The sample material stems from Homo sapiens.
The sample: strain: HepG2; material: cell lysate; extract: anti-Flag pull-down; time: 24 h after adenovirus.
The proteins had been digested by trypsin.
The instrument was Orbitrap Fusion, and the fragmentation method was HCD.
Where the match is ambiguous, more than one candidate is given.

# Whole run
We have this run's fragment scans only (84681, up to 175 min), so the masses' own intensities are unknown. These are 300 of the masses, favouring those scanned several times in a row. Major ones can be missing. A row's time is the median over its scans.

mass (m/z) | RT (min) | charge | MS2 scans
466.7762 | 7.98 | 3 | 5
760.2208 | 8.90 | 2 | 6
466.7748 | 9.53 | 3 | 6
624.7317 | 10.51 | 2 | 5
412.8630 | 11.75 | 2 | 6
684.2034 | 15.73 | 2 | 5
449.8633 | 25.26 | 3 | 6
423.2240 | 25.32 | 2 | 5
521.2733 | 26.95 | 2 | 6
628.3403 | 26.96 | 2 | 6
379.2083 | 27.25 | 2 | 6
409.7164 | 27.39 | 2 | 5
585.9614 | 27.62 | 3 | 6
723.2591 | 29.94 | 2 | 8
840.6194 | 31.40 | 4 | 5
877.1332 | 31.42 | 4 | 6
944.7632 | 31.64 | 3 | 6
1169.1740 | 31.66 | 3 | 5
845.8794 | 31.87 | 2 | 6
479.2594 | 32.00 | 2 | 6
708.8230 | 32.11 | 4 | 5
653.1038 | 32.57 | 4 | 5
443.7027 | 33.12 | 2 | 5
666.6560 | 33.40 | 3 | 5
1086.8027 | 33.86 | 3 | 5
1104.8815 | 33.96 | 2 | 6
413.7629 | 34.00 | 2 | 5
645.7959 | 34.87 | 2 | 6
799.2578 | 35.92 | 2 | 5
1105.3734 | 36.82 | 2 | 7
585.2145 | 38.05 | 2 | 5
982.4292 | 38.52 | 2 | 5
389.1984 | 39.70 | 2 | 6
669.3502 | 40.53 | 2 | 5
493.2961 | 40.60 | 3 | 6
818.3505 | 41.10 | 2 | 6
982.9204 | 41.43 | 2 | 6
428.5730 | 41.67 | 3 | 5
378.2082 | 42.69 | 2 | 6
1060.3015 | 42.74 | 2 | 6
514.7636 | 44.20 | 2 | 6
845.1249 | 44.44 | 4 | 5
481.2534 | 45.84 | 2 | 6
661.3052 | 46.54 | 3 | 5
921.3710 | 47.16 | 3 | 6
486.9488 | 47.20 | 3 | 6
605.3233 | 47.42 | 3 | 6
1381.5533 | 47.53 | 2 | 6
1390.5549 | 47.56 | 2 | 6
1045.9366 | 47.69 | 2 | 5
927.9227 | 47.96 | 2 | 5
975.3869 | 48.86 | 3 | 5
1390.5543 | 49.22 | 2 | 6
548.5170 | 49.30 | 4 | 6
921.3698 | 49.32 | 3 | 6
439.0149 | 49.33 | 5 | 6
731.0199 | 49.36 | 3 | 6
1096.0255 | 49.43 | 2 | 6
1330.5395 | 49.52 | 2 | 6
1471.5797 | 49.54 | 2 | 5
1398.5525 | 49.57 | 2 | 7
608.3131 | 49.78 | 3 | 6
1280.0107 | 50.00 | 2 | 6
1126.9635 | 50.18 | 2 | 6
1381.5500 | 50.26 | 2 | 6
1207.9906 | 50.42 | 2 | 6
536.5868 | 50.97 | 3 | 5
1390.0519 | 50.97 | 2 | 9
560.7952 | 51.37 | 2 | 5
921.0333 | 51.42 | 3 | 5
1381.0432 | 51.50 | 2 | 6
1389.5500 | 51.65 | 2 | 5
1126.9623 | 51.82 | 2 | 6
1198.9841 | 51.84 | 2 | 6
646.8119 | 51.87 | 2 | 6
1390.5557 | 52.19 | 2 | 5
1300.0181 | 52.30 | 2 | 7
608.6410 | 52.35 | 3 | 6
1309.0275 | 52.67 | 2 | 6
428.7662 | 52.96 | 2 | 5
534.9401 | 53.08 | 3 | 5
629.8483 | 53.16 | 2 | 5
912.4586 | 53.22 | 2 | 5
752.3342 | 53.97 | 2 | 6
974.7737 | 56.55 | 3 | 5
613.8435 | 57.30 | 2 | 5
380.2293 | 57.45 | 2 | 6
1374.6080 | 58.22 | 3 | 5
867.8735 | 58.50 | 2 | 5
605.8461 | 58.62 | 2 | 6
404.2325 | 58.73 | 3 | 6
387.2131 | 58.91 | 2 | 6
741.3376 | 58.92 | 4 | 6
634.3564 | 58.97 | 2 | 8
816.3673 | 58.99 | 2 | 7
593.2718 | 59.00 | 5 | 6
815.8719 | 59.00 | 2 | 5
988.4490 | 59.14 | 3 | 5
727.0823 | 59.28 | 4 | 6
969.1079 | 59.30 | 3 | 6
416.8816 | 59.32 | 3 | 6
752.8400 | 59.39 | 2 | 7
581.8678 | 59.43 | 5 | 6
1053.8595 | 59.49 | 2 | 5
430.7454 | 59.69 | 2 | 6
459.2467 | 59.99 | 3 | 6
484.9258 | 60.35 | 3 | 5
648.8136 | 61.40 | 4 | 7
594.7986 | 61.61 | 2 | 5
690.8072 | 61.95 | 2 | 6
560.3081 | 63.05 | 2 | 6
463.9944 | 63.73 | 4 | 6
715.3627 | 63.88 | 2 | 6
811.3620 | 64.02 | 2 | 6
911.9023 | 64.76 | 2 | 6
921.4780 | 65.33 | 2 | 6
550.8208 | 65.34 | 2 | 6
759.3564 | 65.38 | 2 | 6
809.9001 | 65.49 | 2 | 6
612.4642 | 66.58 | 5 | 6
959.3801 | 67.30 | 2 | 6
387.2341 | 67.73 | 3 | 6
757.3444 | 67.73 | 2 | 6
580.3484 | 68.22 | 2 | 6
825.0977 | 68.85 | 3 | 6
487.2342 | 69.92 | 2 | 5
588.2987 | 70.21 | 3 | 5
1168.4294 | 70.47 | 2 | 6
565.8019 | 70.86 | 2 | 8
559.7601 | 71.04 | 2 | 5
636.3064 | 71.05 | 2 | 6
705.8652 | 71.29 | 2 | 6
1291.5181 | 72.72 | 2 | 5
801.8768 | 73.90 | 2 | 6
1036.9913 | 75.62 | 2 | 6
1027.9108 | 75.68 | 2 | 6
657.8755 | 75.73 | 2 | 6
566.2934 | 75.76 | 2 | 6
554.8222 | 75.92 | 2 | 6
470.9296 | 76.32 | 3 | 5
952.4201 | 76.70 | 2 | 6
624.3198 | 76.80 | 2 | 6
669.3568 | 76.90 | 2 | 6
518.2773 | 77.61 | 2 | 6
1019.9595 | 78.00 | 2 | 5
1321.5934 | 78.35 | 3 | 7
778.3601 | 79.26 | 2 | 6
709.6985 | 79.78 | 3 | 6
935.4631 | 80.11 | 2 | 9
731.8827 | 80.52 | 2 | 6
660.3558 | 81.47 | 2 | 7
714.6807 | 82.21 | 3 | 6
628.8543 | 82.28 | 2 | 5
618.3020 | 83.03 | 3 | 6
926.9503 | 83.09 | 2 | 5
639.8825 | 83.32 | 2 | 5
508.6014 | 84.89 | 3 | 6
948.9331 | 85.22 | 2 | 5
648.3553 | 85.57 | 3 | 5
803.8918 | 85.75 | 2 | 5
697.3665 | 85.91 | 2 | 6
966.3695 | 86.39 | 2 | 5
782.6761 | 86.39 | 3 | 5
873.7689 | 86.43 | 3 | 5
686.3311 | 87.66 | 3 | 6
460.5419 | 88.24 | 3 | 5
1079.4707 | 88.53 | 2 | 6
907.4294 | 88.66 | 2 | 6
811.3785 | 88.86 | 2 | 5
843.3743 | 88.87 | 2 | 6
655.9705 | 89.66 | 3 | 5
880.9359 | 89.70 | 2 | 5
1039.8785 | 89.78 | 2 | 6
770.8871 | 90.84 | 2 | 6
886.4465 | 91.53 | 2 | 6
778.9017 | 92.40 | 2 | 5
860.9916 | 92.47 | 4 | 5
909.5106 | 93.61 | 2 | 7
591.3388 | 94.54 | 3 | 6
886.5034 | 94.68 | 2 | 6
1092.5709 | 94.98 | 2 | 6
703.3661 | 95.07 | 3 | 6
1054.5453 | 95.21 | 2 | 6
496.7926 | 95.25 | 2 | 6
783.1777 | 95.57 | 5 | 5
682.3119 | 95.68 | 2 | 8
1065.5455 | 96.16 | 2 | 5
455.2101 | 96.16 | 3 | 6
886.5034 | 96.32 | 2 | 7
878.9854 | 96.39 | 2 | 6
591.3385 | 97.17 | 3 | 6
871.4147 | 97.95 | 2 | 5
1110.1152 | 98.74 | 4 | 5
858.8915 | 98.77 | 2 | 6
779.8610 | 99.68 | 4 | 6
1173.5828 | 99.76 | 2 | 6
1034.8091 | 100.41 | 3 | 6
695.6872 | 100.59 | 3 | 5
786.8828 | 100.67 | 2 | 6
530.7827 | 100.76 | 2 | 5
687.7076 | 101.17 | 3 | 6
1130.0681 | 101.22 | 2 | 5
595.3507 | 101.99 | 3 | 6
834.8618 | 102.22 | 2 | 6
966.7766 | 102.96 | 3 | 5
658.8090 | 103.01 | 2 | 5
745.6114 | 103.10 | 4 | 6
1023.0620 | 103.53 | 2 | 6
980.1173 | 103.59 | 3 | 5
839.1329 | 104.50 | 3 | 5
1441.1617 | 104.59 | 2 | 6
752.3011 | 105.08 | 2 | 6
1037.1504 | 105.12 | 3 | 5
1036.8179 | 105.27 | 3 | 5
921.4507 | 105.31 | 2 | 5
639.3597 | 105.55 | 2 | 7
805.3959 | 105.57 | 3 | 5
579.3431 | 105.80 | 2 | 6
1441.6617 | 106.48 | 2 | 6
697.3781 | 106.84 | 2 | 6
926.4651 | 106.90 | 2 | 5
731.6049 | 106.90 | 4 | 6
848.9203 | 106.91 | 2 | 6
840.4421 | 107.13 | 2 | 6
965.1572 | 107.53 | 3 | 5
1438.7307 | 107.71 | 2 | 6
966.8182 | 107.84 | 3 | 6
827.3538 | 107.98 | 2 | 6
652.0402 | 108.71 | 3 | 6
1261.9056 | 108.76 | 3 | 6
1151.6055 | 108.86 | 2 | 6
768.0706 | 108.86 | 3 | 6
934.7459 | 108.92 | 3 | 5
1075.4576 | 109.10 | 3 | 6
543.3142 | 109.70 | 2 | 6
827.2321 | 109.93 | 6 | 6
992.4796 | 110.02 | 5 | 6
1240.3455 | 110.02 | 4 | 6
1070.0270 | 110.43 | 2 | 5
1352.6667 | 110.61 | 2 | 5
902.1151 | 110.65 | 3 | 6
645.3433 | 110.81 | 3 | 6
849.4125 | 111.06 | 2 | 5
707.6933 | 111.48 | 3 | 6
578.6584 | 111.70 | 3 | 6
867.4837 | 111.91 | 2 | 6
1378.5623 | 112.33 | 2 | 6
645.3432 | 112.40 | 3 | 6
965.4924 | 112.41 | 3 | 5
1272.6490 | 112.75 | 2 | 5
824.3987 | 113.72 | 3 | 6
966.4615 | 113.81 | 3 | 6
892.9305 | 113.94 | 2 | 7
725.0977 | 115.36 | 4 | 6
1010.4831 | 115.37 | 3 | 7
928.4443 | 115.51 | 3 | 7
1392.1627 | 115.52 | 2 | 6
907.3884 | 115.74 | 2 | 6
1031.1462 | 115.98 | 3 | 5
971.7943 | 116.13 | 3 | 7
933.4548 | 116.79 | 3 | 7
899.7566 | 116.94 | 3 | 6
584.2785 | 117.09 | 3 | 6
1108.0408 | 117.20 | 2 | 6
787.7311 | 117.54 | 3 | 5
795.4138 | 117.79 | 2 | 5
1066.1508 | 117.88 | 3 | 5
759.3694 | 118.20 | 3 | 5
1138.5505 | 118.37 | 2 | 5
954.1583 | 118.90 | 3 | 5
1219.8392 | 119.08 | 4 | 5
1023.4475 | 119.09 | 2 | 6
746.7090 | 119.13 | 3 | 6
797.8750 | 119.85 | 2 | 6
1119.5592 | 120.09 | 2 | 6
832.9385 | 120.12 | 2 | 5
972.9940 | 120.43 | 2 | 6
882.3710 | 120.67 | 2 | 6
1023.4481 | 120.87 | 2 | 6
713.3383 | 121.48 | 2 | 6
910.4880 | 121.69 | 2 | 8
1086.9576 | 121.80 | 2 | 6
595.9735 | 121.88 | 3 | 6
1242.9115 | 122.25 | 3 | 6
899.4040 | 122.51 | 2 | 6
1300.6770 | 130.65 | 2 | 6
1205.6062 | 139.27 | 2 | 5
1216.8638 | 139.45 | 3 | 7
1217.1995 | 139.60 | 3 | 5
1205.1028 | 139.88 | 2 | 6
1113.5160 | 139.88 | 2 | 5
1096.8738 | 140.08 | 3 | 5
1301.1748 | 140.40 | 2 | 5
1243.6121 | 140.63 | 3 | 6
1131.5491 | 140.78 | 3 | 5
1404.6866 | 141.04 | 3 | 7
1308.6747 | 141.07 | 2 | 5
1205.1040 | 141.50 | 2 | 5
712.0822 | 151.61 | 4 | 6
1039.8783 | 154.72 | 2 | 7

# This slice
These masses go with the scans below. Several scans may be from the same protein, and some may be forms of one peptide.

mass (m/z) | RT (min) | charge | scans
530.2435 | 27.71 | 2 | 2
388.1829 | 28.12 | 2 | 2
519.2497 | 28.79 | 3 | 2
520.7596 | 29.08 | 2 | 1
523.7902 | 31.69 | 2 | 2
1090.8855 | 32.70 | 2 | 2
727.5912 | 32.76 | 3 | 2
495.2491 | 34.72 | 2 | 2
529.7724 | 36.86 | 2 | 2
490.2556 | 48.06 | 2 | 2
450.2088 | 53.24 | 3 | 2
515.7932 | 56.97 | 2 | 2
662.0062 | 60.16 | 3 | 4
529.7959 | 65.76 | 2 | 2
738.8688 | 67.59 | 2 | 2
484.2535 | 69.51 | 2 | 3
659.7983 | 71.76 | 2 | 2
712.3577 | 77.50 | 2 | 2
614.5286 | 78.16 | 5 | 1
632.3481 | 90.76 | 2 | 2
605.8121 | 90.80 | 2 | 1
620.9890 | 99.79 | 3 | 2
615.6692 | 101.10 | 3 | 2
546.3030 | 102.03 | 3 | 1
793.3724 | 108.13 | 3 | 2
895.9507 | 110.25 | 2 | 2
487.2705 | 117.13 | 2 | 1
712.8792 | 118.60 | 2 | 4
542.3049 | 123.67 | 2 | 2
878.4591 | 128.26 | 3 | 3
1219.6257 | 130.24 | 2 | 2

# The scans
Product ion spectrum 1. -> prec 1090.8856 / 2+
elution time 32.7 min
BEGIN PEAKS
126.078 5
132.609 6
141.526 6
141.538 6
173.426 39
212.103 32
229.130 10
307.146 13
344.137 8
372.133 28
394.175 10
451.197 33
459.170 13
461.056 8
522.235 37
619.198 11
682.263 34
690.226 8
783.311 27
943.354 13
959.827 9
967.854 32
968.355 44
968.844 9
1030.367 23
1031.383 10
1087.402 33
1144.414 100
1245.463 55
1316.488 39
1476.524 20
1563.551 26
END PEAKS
Sequence: MDPNC(+57.02)SC(+57.02)ATGGSC(+57.02)TC(+57.02)AGSC(+57.02)K (0.99)
Protein: Metallothionein-1E (MT1E, P04732)
Marked peaks: 1144.414 y11 | 1245.463 y12 | 968.355 y18^2+ isotope | 1316.488 y13 | 522.235 y5 | 682.263 y6 | 1087.402 y10 | 451.197 y4 | 967.854 y18^2+ | 212.103 PN internal | 372.133 PNC(+57.02) internal | 783.311 y7 | 1563.551 y15 | 1030.367 y9 | 1476.524 y14 | 307.146 y2 | 943.354 y8 | 619.198 PNC(+57.02)SC(+57.02) internal | 394.175 y3

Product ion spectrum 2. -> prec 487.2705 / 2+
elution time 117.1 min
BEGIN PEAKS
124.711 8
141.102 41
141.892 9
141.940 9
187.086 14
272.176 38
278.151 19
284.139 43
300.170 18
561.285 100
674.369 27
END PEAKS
Sequence: LWIPWMK (0.95)
Protein: Filamin A-interacting protein 1-like (FILIP1L, Q4L180)
Marked peaks: 561.285 y4 | 284.139 PW internal | 272.176 a2 | 674.369 y5 | 278.151 y2 | 300.170 b2

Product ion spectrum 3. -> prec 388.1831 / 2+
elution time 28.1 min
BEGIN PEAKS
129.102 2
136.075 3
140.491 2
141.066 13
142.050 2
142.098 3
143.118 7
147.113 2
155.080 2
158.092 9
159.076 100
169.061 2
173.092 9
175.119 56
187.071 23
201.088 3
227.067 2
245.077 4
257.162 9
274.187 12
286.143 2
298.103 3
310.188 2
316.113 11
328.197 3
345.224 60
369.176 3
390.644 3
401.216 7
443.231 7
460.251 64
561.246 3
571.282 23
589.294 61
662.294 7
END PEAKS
Sequence: DAEDAVR (0.99)
Protein: Serine/arginine-rich splicing factor 7 (SRSF7, Q16629)
Marked peaks: 159.076 a2 | 460.251 y4 | 589.294 y5 | 345.224 y3 | 175.119 y1 | 571.282 y5-H2O | 187.071 b2 | 274.187 y2 | 316.113 b3 | 158.092 y1-NH3 | 257.162 y2-NH3 | 173.092 AE-CO internal | 245.077 ED internal | 328.197 y3-NH3 | 201.088 AE internal | 298.103 b3-H2O | 286.143 y5-H2O^2+ | 169.061 b2-H2O | 227.067 ED-H2O internal

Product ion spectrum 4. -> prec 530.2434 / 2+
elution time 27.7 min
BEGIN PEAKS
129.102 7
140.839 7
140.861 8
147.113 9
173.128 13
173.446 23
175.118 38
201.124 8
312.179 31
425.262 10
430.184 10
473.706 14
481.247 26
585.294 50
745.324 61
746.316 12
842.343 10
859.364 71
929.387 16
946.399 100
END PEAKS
Sequence: ISNC(+57.02)C(+57.02)IHR (0.99)
Protein: ERBB receptor feedback inhibitor 1 (ERRFI1, Q9UJM3)
Marked peaks: 946.399 y7 | 859.364 y6 | 745.324 y5 | 585.294 y4 | 175.118 y1 | 312.179 y2 | 929.387 y7-NH3 | 473.706 y7^2+ | 173.128 a2 | 430.184 y6^2+ | 425.262 y3 | 842.343 y6-NH3 | 201.124 b2

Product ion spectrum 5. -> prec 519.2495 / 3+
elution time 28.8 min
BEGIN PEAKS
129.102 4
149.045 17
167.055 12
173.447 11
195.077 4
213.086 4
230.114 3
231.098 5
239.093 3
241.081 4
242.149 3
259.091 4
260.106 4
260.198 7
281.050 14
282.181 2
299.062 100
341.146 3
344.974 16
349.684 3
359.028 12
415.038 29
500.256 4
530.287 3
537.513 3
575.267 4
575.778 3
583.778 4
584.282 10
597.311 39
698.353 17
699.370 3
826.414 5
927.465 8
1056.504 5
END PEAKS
Sequence: EEIQETQTPTHSR (0.99)
Protein: MKI67 FHA domain-interacting nucleolar phosphoprotein (NIFK, Q9BYG3)
Marked peaks: 597.311 y5 | 698.353 y6 | 584.282 y10-NH3^2+ | 927.465 y8 | 826.414 y7 | 231.098 a2 | 1056.504 b9 | 500.256 y4 | 583.778 y10-H2O^2+ | 241.081 b2-H2O | 259.091 b2 | 349.684 y6^2+

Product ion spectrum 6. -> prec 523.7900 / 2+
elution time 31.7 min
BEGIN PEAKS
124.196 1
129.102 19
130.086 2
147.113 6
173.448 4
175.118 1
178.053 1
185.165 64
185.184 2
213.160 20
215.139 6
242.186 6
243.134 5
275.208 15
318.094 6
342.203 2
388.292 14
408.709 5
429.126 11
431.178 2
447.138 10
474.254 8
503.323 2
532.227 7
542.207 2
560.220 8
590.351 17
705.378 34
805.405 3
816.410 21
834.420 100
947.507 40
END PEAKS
Sequence: VLEDSDLKK (0.99)
Protein: Endoplasmic reticulum chaperone BiP (HSPA5, P11021)
Marked peaks: 834.420 y7 | 185.165 a2 | 947.507 y8 | 705.378 y6 | 816.410 y7-H2O | 213.160 b2 | 129.102 y1-H2O | 590.351 y5 | 275.208 y2 | 388.292 y3 | 447.138 EDSD internal | 474.254 y8^2+ | 318.094 DSD internal | 147.113 y1 | 215.139 LE-CO internal | 242.186 LK internal | 243.134 LE internal | 408.709 y7-H2O^2+ | 503.323 y4 | 130.086 y1-NH3 | 431.178 DSDL internal | 342.203 b3

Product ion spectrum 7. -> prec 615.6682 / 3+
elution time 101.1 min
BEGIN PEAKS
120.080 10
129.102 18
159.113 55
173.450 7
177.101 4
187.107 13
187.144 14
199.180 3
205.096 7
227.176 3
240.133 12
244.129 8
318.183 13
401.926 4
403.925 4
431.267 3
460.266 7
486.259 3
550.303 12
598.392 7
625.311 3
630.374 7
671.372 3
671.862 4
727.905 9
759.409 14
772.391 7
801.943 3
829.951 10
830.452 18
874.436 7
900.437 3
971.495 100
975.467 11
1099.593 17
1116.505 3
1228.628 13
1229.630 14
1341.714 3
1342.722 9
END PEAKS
Sequence: SVGFLLEKPDEAVVWR (0.99)
Protein: Cytosolic Fe-S cluster assembly factor NUBP2 (NUBP2, Q9Y5Y2)
Marked peaks: 971.495 y8 | 159.113 a2 | 830.452 y14^2+ isotope | 1099.593 y9 | 759.409 y6 | 1229.630 y10 isotope | 318.183 GFL internal | 187.107 b2 | 1228.628 y10 | 550.303 y9^2+ | 829.951 y14^2+ | 120.080 Imm-F | 727.905 y12^2+ | 244.129 b3 | 630.374 y5 | 460.266 y3 | 205.096 GF internal | 874.436 y7 | 177.101 GF-CO internal | 1341.714 y11 | 199.180 LL-CO internal | 671.372 y11^2+ | 431.267 GFLL internal | 486.259 y8^2+ | 227.176 LL internal

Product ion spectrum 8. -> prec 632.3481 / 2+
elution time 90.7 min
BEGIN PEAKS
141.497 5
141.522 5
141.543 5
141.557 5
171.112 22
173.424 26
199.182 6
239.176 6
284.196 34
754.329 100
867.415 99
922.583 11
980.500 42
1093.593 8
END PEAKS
Sequence: VALLIGNMNYR (0.90)
Protein: Mucosa-associated lymphoid tissue lymphoma translocation protein 1 (MALT1, Q9UDY8)
Marked peaks: 754.329 y6 | 867.415 y7 | 980.500 y8 | 284.196 b3 | 171.112 b2 | 1093.593 y9

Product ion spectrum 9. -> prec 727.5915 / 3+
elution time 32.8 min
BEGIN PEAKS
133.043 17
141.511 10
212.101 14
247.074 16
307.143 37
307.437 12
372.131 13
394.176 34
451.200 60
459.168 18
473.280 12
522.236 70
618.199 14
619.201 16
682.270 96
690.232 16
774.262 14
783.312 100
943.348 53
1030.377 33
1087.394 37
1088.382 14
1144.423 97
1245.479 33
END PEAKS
Same neutral mass as scan 1, at another charge and at about the same time. The peaks in common include scan 1's y5, y6, y7, y8, y9, y10, y11 and y12.
Sequence: MDPNC(+57.02)SC(+57.02)ATGGSC(+57.02)TC(+57.02)AGSC(+57.02)K (0.99)
Protein: Metallothionein-1E (MT1E, P04732)
Marked peaks: 783.312 y7 | 1144.423 y11 | 682.270 y6 | 522.236 y5 | 451.200 y4 | 943.348 y8 | 1087.394 y10 | 307.143 y2 | 394.176 y3 | 1245.479 y12 | 1030.377 y9 | 459.168 PNC(+57.02)S internal | 133.043 Imm-C(cam) | 247.074 b2 | 690.232 PNC(+57.02)SC(+57.02)A internal | 619.201 PNC(+57.02)SC(+57.02) internal | 618.199 b5 | 372.131 PNC(+57.02) internal

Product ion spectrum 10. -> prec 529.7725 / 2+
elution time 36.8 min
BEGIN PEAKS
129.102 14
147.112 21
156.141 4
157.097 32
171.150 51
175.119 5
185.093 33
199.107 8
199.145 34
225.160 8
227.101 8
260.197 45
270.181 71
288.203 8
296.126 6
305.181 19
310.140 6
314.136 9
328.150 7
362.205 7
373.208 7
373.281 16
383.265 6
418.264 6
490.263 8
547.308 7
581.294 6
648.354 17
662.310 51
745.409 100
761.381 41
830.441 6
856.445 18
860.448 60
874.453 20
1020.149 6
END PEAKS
Sequence: SPEPTEISAK (0.99)
Protein: Filamin A-interacting protein 1-like (FILIP1L, Q4L180)
Marked peaks: 745.409 y7 | 185.093 b2 | 157.097 a2 | 147.112 y1 | 874.453 y8 | 305.181 y3 | 856.445 y8-H2O | 648.354 y6 | 129.102 y1-H2O | 314.136 b3 | 328.150 EPT internal | 547.308 y5 | 373.208 y7^2+ | 296.126 b3-H2O | 418.264 y4 | 310.140 EPT-H2O internal

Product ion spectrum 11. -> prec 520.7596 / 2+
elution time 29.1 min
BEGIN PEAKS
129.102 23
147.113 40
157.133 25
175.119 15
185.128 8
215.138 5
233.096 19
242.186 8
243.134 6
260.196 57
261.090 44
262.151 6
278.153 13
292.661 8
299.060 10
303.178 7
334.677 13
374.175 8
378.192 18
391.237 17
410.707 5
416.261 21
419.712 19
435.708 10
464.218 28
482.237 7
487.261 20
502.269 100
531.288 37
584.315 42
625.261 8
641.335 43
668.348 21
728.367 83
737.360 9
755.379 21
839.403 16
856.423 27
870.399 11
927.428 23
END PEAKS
Sequence: LGDSHDLQR (0.99)
Protein: Spectrin alpha chain, non-erythrocytic 1 (SPTAN1, Q13813)
Marked peaks: 531.288 y4 | 464.218 y8^2+ | 927.428 y8 | 416.261 y3 | 755.379 y6 | 668.348 y5 | 378.192 y6^2+ | 175.119 y1 | 334.677 y5^2+ | 870.399 y7 | 435.708 y7^2+ | 625.261 b6 | 303.178 y2
Probably co-isolated: ALQSGPPQSR [z=2] - 185.128 b2 | 262.151 y2 | 487.261 y4 | 584.315 y5 | 641.335 y6 | 728.367 y7 | 856.423 y8

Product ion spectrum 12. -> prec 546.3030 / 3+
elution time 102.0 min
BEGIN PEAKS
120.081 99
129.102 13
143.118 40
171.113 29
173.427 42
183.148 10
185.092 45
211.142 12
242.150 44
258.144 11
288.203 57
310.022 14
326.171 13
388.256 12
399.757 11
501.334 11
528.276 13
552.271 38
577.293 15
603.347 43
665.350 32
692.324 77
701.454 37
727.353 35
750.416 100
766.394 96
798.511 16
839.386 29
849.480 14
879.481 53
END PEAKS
Sequence: KGIDYDFPSLILQK (0.90)
Protein: MKI67 FHA domain-interacting nucleolar phosphoprotein (NIFK, Q9BYG3)
Marked peaks: 120.081 Imm-F | 692.324 b6 | 701.454 y6 | 839.386 b7 | 798.511 y7 | 577.293 b5 | 129.102 y1-H2O | 388.256 y3 | 399.757 y7^2+ | 501.334 y4 | 258.144 y2-NH3

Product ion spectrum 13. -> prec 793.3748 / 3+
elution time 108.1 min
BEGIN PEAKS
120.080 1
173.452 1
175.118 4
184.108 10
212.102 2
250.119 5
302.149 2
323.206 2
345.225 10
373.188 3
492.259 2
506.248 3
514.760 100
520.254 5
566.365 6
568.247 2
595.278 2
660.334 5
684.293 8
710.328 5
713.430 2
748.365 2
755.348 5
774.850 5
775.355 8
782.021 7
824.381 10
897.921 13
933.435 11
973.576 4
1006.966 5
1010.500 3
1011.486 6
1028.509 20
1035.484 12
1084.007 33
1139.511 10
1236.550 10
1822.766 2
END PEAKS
Sequence: NPPGFAFVEFEDPRDAEDAVR (0.99)
Protein: Serine/arginine-rich splicing factor 7 (SRSF7, Q16629)
Marked peaks: 514.760 y9^2+ | 1084.007 y19^2+ | 1028.509 y9 | 897.921 y15^2+ | 1035.484 y18^2+ | 933.435 y16^2+ | 345.225 y3 | 824.381 y14^2+ | 184.108 a2 | 684.293 PRDAED internal | 775.355 y7 | 1011.486 y9-NH3 | 660.334 y6 | 710.328 y12^2+ | 520.254 PGFAF internal | 774.850 y13^2+ | 1006.966 y17^2+ | 175.118 y1 | 1010.500 y9-H2O | 373.188 PGFA internal | 506.248 y9-NH3^2+ | 212.102 b2 | 302.149 PGF internal | 120.080 Imm-F

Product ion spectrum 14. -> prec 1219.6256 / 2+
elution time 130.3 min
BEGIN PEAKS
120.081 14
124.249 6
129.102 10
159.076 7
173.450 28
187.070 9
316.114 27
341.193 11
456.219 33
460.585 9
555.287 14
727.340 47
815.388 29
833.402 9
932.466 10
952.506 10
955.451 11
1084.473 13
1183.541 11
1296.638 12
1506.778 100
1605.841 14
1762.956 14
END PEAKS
Sequence: GEELFTGVVPILVELDGDVN(+0.98)GHK (0.98)
Protein: Green fluorescent protein (GFP, P42212, Aequorea victoria)
Marked peaks: 1506.778 y14 | 727.340 y7 | 456.219 y4 | 815.388 b8-H2O | 316.114 b3 | 1605.841 y15 | 120.081 Imm-F | 555.287 y5 | 1296.638 y12 | 341.193 y3 | 1183.541 y11 | 955.451 y9 | 932.466 b9 | 129.102 y1-H2O | 187.070 b2 | 833.402 b8 | 159.076 a2

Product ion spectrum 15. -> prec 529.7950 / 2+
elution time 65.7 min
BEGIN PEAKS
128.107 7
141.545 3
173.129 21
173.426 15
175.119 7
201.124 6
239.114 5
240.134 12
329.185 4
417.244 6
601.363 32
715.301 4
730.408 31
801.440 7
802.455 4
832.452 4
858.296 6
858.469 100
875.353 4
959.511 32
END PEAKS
Sequence: VTGAEALLER (0.99)
Protein: Spectrin alpha chain, non-erythrocytic 1 (SPTAN1, Q13813)
Marked peaks: 858.469 y8 | 959.511 y9 | 601.363 y5 | 730.408 y6 | 173.129 a2 | 240.134 b3-H2O | 801.440 y7 | 175.119 y1 | 201.124 b2 | 417.244 y3 | 329.185 b4

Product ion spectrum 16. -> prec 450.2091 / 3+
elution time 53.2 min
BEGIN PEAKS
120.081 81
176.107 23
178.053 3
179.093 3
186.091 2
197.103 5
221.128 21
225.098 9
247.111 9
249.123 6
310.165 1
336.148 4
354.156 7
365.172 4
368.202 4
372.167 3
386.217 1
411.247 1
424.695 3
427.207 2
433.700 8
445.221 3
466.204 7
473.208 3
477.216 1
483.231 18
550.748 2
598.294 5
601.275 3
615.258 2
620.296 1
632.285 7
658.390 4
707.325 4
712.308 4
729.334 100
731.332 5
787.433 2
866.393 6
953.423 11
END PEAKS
Sequence: none found

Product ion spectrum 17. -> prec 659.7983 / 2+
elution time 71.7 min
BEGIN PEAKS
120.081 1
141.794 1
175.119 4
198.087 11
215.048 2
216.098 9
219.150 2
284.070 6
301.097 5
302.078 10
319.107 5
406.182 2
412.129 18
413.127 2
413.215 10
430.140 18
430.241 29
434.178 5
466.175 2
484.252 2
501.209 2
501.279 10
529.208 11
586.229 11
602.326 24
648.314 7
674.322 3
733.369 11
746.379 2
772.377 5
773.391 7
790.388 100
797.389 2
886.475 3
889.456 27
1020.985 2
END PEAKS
Sequence: C(+39.99)ASQVGMTAPGTR (0.75)
Protein: Calponin-2 (CNN2, Q99439), if the peptide is right
Marked peaks: 790.388 y8 | 430.241 y4 | 889.456 y9 | 602.326 y6 | 412.129 b4-H2O | 430.140 b4 | 586.229 b6 | 733.369 y7 | 529.208 b5 | 198.087 SQ-H2O internal | 501.279 y5 | 302.078 b3 | 413.215 y4-NH3 | 216.098 SQ internal | 284.070 b3-H2O | 772.377 y8-H2O | 175.119 y1 | 501.209 a5 | 484.252 y5-NH3 | 215.048 b2

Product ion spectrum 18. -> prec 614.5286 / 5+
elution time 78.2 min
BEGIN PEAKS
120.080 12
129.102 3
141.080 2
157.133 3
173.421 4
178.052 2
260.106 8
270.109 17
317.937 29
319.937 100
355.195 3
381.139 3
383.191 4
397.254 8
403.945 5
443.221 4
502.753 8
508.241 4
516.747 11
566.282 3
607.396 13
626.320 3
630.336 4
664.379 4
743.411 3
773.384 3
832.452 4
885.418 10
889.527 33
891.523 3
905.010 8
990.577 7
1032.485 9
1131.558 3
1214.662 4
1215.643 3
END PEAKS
Sequence: MQTKPNANFVQPGDLVLSHTPGQPLHIK picked at isotope +1 (0.90)
Protein: Filamin A-interacting protein 1-like (FILIP1L, Q4L180)
Marked peaks: 889.527 y8 | 270.109 PGD internal | 607.396 y5 | 120.080 Imm-F | 516.747 b9^2+ | 885.418 b8 | 1032.485 b9 | 905.010 y17^2+ | 260.106 b2 | 397.254 y3 | 990.577 y9 | 383.191 PGDL internal | 630.336 PGQPLH internal | 443.221 b8^2+ | 664.379 y12^2+ | 508.241 b9-NH3^2+ | 1214.662 y11 | 1131.558 b10 | 566.282 b10^2+ | 129.102 y1-H2O

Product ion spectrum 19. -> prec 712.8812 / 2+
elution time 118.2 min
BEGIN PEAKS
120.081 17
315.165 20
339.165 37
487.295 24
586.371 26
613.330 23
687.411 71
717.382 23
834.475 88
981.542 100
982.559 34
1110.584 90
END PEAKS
Sequence: NSLEFFTVLAQR (0.99)
Protein: Guanine nucleotide-binding protein-like 3 (GNL3, Q9BVP2)
Marked peaks: 981.542 y8 | 1110.584 y9 | 834.475 y7 | 687.411 y6 | 487.295 y4 | 315.165 b3 | 120.081 Imm-F

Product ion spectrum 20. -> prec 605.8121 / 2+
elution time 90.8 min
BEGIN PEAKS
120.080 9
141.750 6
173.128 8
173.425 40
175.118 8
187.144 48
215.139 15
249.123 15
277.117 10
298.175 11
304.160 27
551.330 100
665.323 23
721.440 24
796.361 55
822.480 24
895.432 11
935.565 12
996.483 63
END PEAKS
Sequence: TLTVMFVDER (0.99)
Protein: Filamin A-interacting protein 1-like (FILIP1L, Q4L180)
Marked peaks: 996.483 y8 | 796.361 y6 | 187.144 a2 | 304.160 y2 | 665.323 y5 | 215.139 b2 | 895.432 y7 | 298.175 b3-H2O | 120.080 Imm-F | 175.118 y1

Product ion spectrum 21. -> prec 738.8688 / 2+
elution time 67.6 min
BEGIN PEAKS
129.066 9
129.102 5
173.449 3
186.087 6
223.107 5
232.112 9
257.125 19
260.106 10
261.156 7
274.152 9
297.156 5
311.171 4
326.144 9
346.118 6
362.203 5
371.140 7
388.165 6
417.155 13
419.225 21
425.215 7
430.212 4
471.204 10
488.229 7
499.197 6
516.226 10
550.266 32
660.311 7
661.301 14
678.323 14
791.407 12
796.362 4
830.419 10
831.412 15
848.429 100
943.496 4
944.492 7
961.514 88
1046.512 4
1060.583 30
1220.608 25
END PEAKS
Sequence: AGQC(+57.02)VIGLQMGTNK (0.99)
Protein: Calponin-2 (CNN2, Q99439)
Marked peaks: 848.429 y8 | 961.514 y9 | 550.266 y5 | 1060.583 y10 | 1220.608 y11 | 419.225 y4 | 257.125 b3 | 678.323 y6 | 661.301 y6-NH3 | 417.155 b4 | 791.407 y7 | 830.419 y8-H2O | 260.106 C(+57.02)V internal | 516.226 b5 | 232.112 C(+57.02)V-CO internal | 129.066 b2 | 261.156 y2 | 660.311 y6-H2O | 944.492 y9-NH3 | 488.229 a5 | 499.197 b5-NH3 | 186.087 GQ internal | 388.165 QC(+57.02)V internal | 346.118 GQC(+57.02) internal | 129.102 y1-H2O | 362.203 y3 | 943.496 y9-H2O | 430.212 C(+57.02)VIG internal

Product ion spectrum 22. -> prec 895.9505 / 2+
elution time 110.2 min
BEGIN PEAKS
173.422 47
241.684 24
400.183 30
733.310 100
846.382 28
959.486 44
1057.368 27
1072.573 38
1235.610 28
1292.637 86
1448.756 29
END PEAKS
Sequence: NDLGVGYLLIGDNDNAK (0.99)
Protein: Aspartyl/asparaginyl beta-hydroxylase (ASPH, Q12797)
Marked peaks: 733.310 y7 | 1292.637 y12 | 959.486 y9 | 1072.573 y10 | 400.183 b4 | 1448.756 y14 | 1235.610 y11 | 846.382 y8

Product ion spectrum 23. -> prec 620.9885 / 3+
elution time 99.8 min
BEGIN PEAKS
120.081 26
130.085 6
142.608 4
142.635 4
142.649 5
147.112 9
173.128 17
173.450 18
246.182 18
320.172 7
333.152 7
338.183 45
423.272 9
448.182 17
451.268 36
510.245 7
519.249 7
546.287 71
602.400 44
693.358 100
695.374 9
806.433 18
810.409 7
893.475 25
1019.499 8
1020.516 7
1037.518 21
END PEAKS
Sequence: ISHLPFDGTSLFGQDVK (0.99)
Protein: Isoform 3 of E3 SUMO-protein ligase ZNF451 (ZNF451, Q9Y4E5-4)
Marked peaks: 693.358 y6 | 546.287 y5 | 338.183 b3 | 451.268 b4 | 120.081 Imm-F | 893.475 y8 | 1037.518 b10-H2O | 806.433 y7 | 246.182 y2 | 173.128 a2 | 448.182 FGQD internal | 423.272 a4 | 695.374 b6 | 147.112 y1 | 810.409 b7 | 519.249 b10-H2O^2+ | 320.172 b3-H2O | 130.085 y1-NH3

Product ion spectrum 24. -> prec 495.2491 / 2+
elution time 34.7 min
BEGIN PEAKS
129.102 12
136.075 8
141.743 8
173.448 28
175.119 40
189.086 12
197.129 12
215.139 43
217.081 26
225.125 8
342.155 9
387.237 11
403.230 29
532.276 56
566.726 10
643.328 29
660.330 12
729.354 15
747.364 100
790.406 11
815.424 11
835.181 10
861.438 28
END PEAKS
Sequence: ELSQEVER (0.99)
Protein: Filamin A-interacting protein 1-like (FILIP1L, Q4L180)
Marked peaks: 747.364 y6 | 532.276 y4 | 215.139 a2 | 175.119 y1 | 403.230 y3 | 729.354 y6-H2O | 660.330 y5 | 225.125 b2-H2O

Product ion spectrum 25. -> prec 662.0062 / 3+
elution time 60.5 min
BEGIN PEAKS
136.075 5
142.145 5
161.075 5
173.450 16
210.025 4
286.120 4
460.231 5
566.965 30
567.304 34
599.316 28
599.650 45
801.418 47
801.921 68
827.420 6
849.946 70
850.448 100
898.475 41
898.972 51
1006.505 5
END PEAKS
Sequence: no reliable match

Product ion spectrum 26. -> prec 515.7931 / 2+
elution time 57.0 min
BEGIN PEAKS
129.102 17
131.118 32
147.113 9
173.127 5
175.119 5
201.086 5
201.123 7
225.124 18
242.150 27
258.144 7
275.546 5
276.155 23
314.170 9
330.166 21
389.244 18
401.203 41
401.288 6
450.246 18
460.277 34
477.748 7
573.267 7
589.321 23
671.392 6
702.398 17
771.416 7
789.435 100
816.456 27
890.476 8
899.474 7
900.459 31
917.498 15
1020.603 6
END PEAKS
Sequence: LQSLEAIEK (0.99)
Protein: Filamin A-interacting protein 1-like (FILIP1L, Q4L180)
Marked peaks: 789.435 y7 | 401.203 SLEA internal | 460.277 y4 | 900.459 y8-NH3 | 242.150 b2 | 589.321 y5 | 276.155 y2 | 330.166 SLE internal | 389.244 y3 | 225.124 b2-NH3 | 450.246 y8-H2O^2+ | 702.398 y6 | 129.102 y1-H2O | 917.498 y8 | 147.113 y1 | 314.170 LEA internal | 201.123 SL internal | 899.474 y8-H2O | 258.144 y2-H2O | 173.127 SL-CO internal | 201.086 EA internal

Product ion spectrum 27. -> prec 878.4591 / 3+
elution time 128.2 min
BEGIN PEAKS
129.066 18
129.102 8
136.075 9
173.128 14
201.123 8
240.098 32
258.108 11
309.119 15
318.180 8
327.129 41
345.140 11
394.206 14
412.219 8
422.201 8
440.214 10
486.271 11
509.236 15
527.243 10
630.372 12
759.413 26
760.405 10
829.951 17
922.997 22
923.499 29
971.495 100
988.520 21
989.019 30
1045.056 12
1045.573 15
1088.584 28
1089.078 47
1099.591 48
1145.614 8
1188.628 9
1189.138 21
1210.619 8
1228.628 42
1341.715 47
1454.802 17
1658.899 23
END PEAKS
Compared with scan 7, the neutral mass is about 788.37 Da heavier. The peaks in common include scan 7's y5, y6, y8, y9, y10, y11 and y14^2+.
Sequence: EQSISLMSVGFLLEKPDEAVVWR (0.99)
Protein: Cytosolic Fe-S cluster assembly factor NUBP2 (NUBP2, Q9Y5Y2)
Marked peaks: 971.495 y8 | 1099.591 y9 | 1341.715 y11 | 1089.078 y19^2+ isotope | 1228.628 y10 | 327.129 b3-H2O | 240.098 b2-H2O | 989.019 y17^2+ isotope | 923.499 y16^2+ isotope | 1088.584 y19^2+ | 759.413 y6 | 1658.899 y14 | 922.997 y16^2+ | 988.520 y17^2+ | 1189.138 y21^2+ isotope | 829.951 y14^2+ | 1454.802 y12 | 173.128 SI-CO internal | 1045.056 y18^2+ | 630.372 y5 | 345.140 b3 | 258.108 b2 | 527.243 b5-H2O | 440.214 b4-H2O | 1188.628 y21^2+ | 318.180 GFL internal | 1210.619 y10-H2O | 201.123 SI internal

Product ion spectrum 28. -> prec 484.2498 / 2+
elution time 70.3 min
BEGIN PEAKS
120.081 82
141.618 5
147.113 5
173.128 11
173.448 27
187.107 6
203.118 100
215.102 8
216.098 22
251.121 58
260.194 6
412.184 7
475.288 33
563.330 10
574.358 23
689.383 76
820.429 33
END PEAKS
Sequence: FMDVSQLK (0.99)
Protein: Zinc finger and BTB domain-containing protein 24 (ZBTB24, O43167)
Marked peaks: 120.081 Imm-F | 689.383 y6 | 251.121 a2 | 820.429 y7 | 475.288 y4 | 574.358 y5 | 216.098 SQ internal | 215.102 DV internal | 260.194 y2 | 187.107 VS internal | 147.113 y1

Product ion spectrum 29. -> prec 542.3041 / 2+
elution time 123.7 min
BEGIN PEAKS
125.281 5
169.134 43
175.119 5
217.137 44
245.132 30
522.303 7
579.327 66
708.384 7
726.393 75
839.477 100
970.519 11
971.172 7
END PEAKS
Sequence: LMLFGSIFR (0.99)
Protein: Putative ATP-dependent RNA helicase DHX57 (DHX57, Q6P158)
Marked peaks: 839.477 y7 | 726.393 y6 | 579.327 y5 | 217.137 a2 | 245.132 b2 | 970.519 y8 | 708.384 y6-H2O | 522.303 y4 | 175.119 y1

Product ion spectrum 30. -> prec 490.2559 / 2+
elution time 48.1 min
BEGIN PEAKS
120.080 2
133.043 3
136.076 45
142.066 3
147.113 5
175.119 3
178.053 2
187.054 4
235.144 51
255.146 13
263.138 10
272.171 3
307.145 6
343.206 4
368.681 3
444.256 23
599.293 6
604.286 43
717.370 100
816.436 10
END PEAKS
Sequence: YVLC(+57.02)TAPR (0.99)
Protein: DNA replication licensing factor MCM3 (MCM3, P25205)
Marked peaks: 717.370 y6 | 235.144 a2 | 136.076 Imm-Y | 604.286 y5 | 444.256 y4 | 255.146 y2-NH3 | 263.138 b2 | 816.436 y7 | 343.206 y3 | 272.171 y2 | 175.119 y1 | 133.043 Imm-C(cam)

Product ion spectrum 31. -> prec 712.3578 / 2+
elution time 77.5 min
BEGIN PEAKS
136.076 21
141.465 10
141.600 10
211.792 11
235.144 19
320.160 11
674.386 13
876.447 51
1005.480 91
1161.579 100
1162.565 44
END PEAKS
Sequence: VYGVESDLSEVAR (0.90)
Protein: Diphosphomevalonate decarboxylase (MVD, P53602)
Marked peaks: 1161.579 y11 | 1005.480 y9 | 876.447 y8 | 136.076 Imm-Y | 235.144 a2 | 674.386 y6 | 320.160 b3

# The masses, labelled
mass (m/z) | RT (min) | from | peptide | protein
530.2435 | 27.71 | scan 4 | ISNC(+57.02)C(+57.02)IHR | ERRFI1
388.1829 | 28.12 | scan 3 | DAEDAVR | SRSF7
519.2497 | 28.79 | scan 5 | EEIQETQTPTHSR | NIFK
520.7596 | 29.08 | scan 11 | LGDSHDLQR | SPTAN1
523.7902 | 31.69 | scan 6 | VLEDSDLKK | HSPA5
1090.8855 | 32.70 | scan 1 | MDPNC(+57.02)SC(+57.02)ATGGSC(+57.02)TC(+57.02)AGSC(+57.02)K | MT1E
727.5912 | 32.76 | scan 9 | MDPNC(+57.02)SC(+57.02)ATGGSC(+57.02)TC(+57.02)AGSC(+57.02)K | MT1E
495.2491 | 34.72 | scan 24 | ELSQEVER | FILIP1L
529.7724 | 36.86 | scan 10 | SPEPTEISAK | FILIP1L
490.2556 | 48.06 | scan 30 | YVLC(+57.02)TAPR | MCM3
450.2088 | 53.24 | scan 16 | unknown | -
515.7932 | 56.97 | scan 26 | LQSLEAIEK | FILIP1L
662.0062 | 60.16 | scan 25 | unknown | -
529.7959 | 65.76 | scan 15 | VTGAEALLER | SPTAN1
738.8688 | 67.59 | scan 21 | AGQC(+57.02)VIGLQMGTNK | CNN2
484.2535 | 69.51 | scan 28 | FMDVSQLK | ZBTB24
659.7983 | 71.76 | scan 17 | C(+39.99)ASQVGMTAPGTR (uncertain) | CNN2, if the peptide is right
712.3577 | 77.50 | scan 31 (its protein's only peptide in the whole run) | VYGVESDLSEVAR | MVD (rests on one peptide)
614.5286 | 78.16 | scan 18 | MQTKPNANFVQPGDLVLSHTPGQPLHIK picked at isotope +1 | FILIP1L
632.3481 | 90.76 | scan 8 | VALLIGNMNYR | MALT1
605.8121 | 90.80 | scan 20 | TLTVMFVDER | FILIP1L
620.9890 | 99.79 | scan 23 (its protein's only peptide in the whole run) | ISHLPFDGTSLFGQDVK | ZNF451 (rests on one peptide)
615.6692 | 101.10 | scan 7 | SVGFLLEKPDEAVVWR | NUBP2
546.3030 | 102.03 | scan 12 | KGIDYDFPSLILQK | NIFK
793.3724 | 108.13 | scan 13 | NPPGFAFVEFEDPRDAEDAVR | SRSF7
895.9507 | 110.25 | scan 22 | NDLGVGYLLIGDNDNAK | ASPH
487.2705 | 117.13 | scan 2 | LWIPWMK | FILIP1L
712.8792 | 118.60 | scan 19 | NSLEFFTVLAQR | GNL3
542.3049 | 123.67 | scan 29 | LMLFGSIFR | DHX57
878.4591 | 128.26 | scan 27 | EQSISLMSVGFLLEKPDEAVVWR | NUBP2
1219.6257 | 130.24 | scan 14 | GEELFTGVVPILVELDGDVN(+0.98)GHK | GFP

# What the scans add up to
- Scans 2, 10, 18, 20, 24 and 26: 6 peptides of Filamin A-interacting protein 1-like (FILIP1L, Q4L180). These scans cover residues 495-504, 592-600, 627-634, 861-867, 878-905 and 1019-1028 of its 1135 residues.
- Scans 3 and 13: 2 peptides of Serine/arginine-rich splicing factor 7 (SRSF7, Q16629). These scans cover residues 45-65 of its 238 residues.
- Scans 5 and 12: 2 peptides of MKI67 FHA domain-interacting nucleolar phosphoprotein (NIFK, Q9BYG3). These scans cover residues 179-192 and 272-284 of its 293 residues.
- Scans 7 and 27: 2 peptides of Cytosolic Fe-S cluster assembly factor NUBP2 (NUBP2, Q9Y5Y2). These scans cover residues 84-106 of its 271 residues.
- Scans 11 and 15: 2 peptides of Spectrin alpha chain, non-erythrocytic 1 (SPTAN1, Q13813). These scans cover residues 1335-1343 and 1371-1380 of its 2472 residues.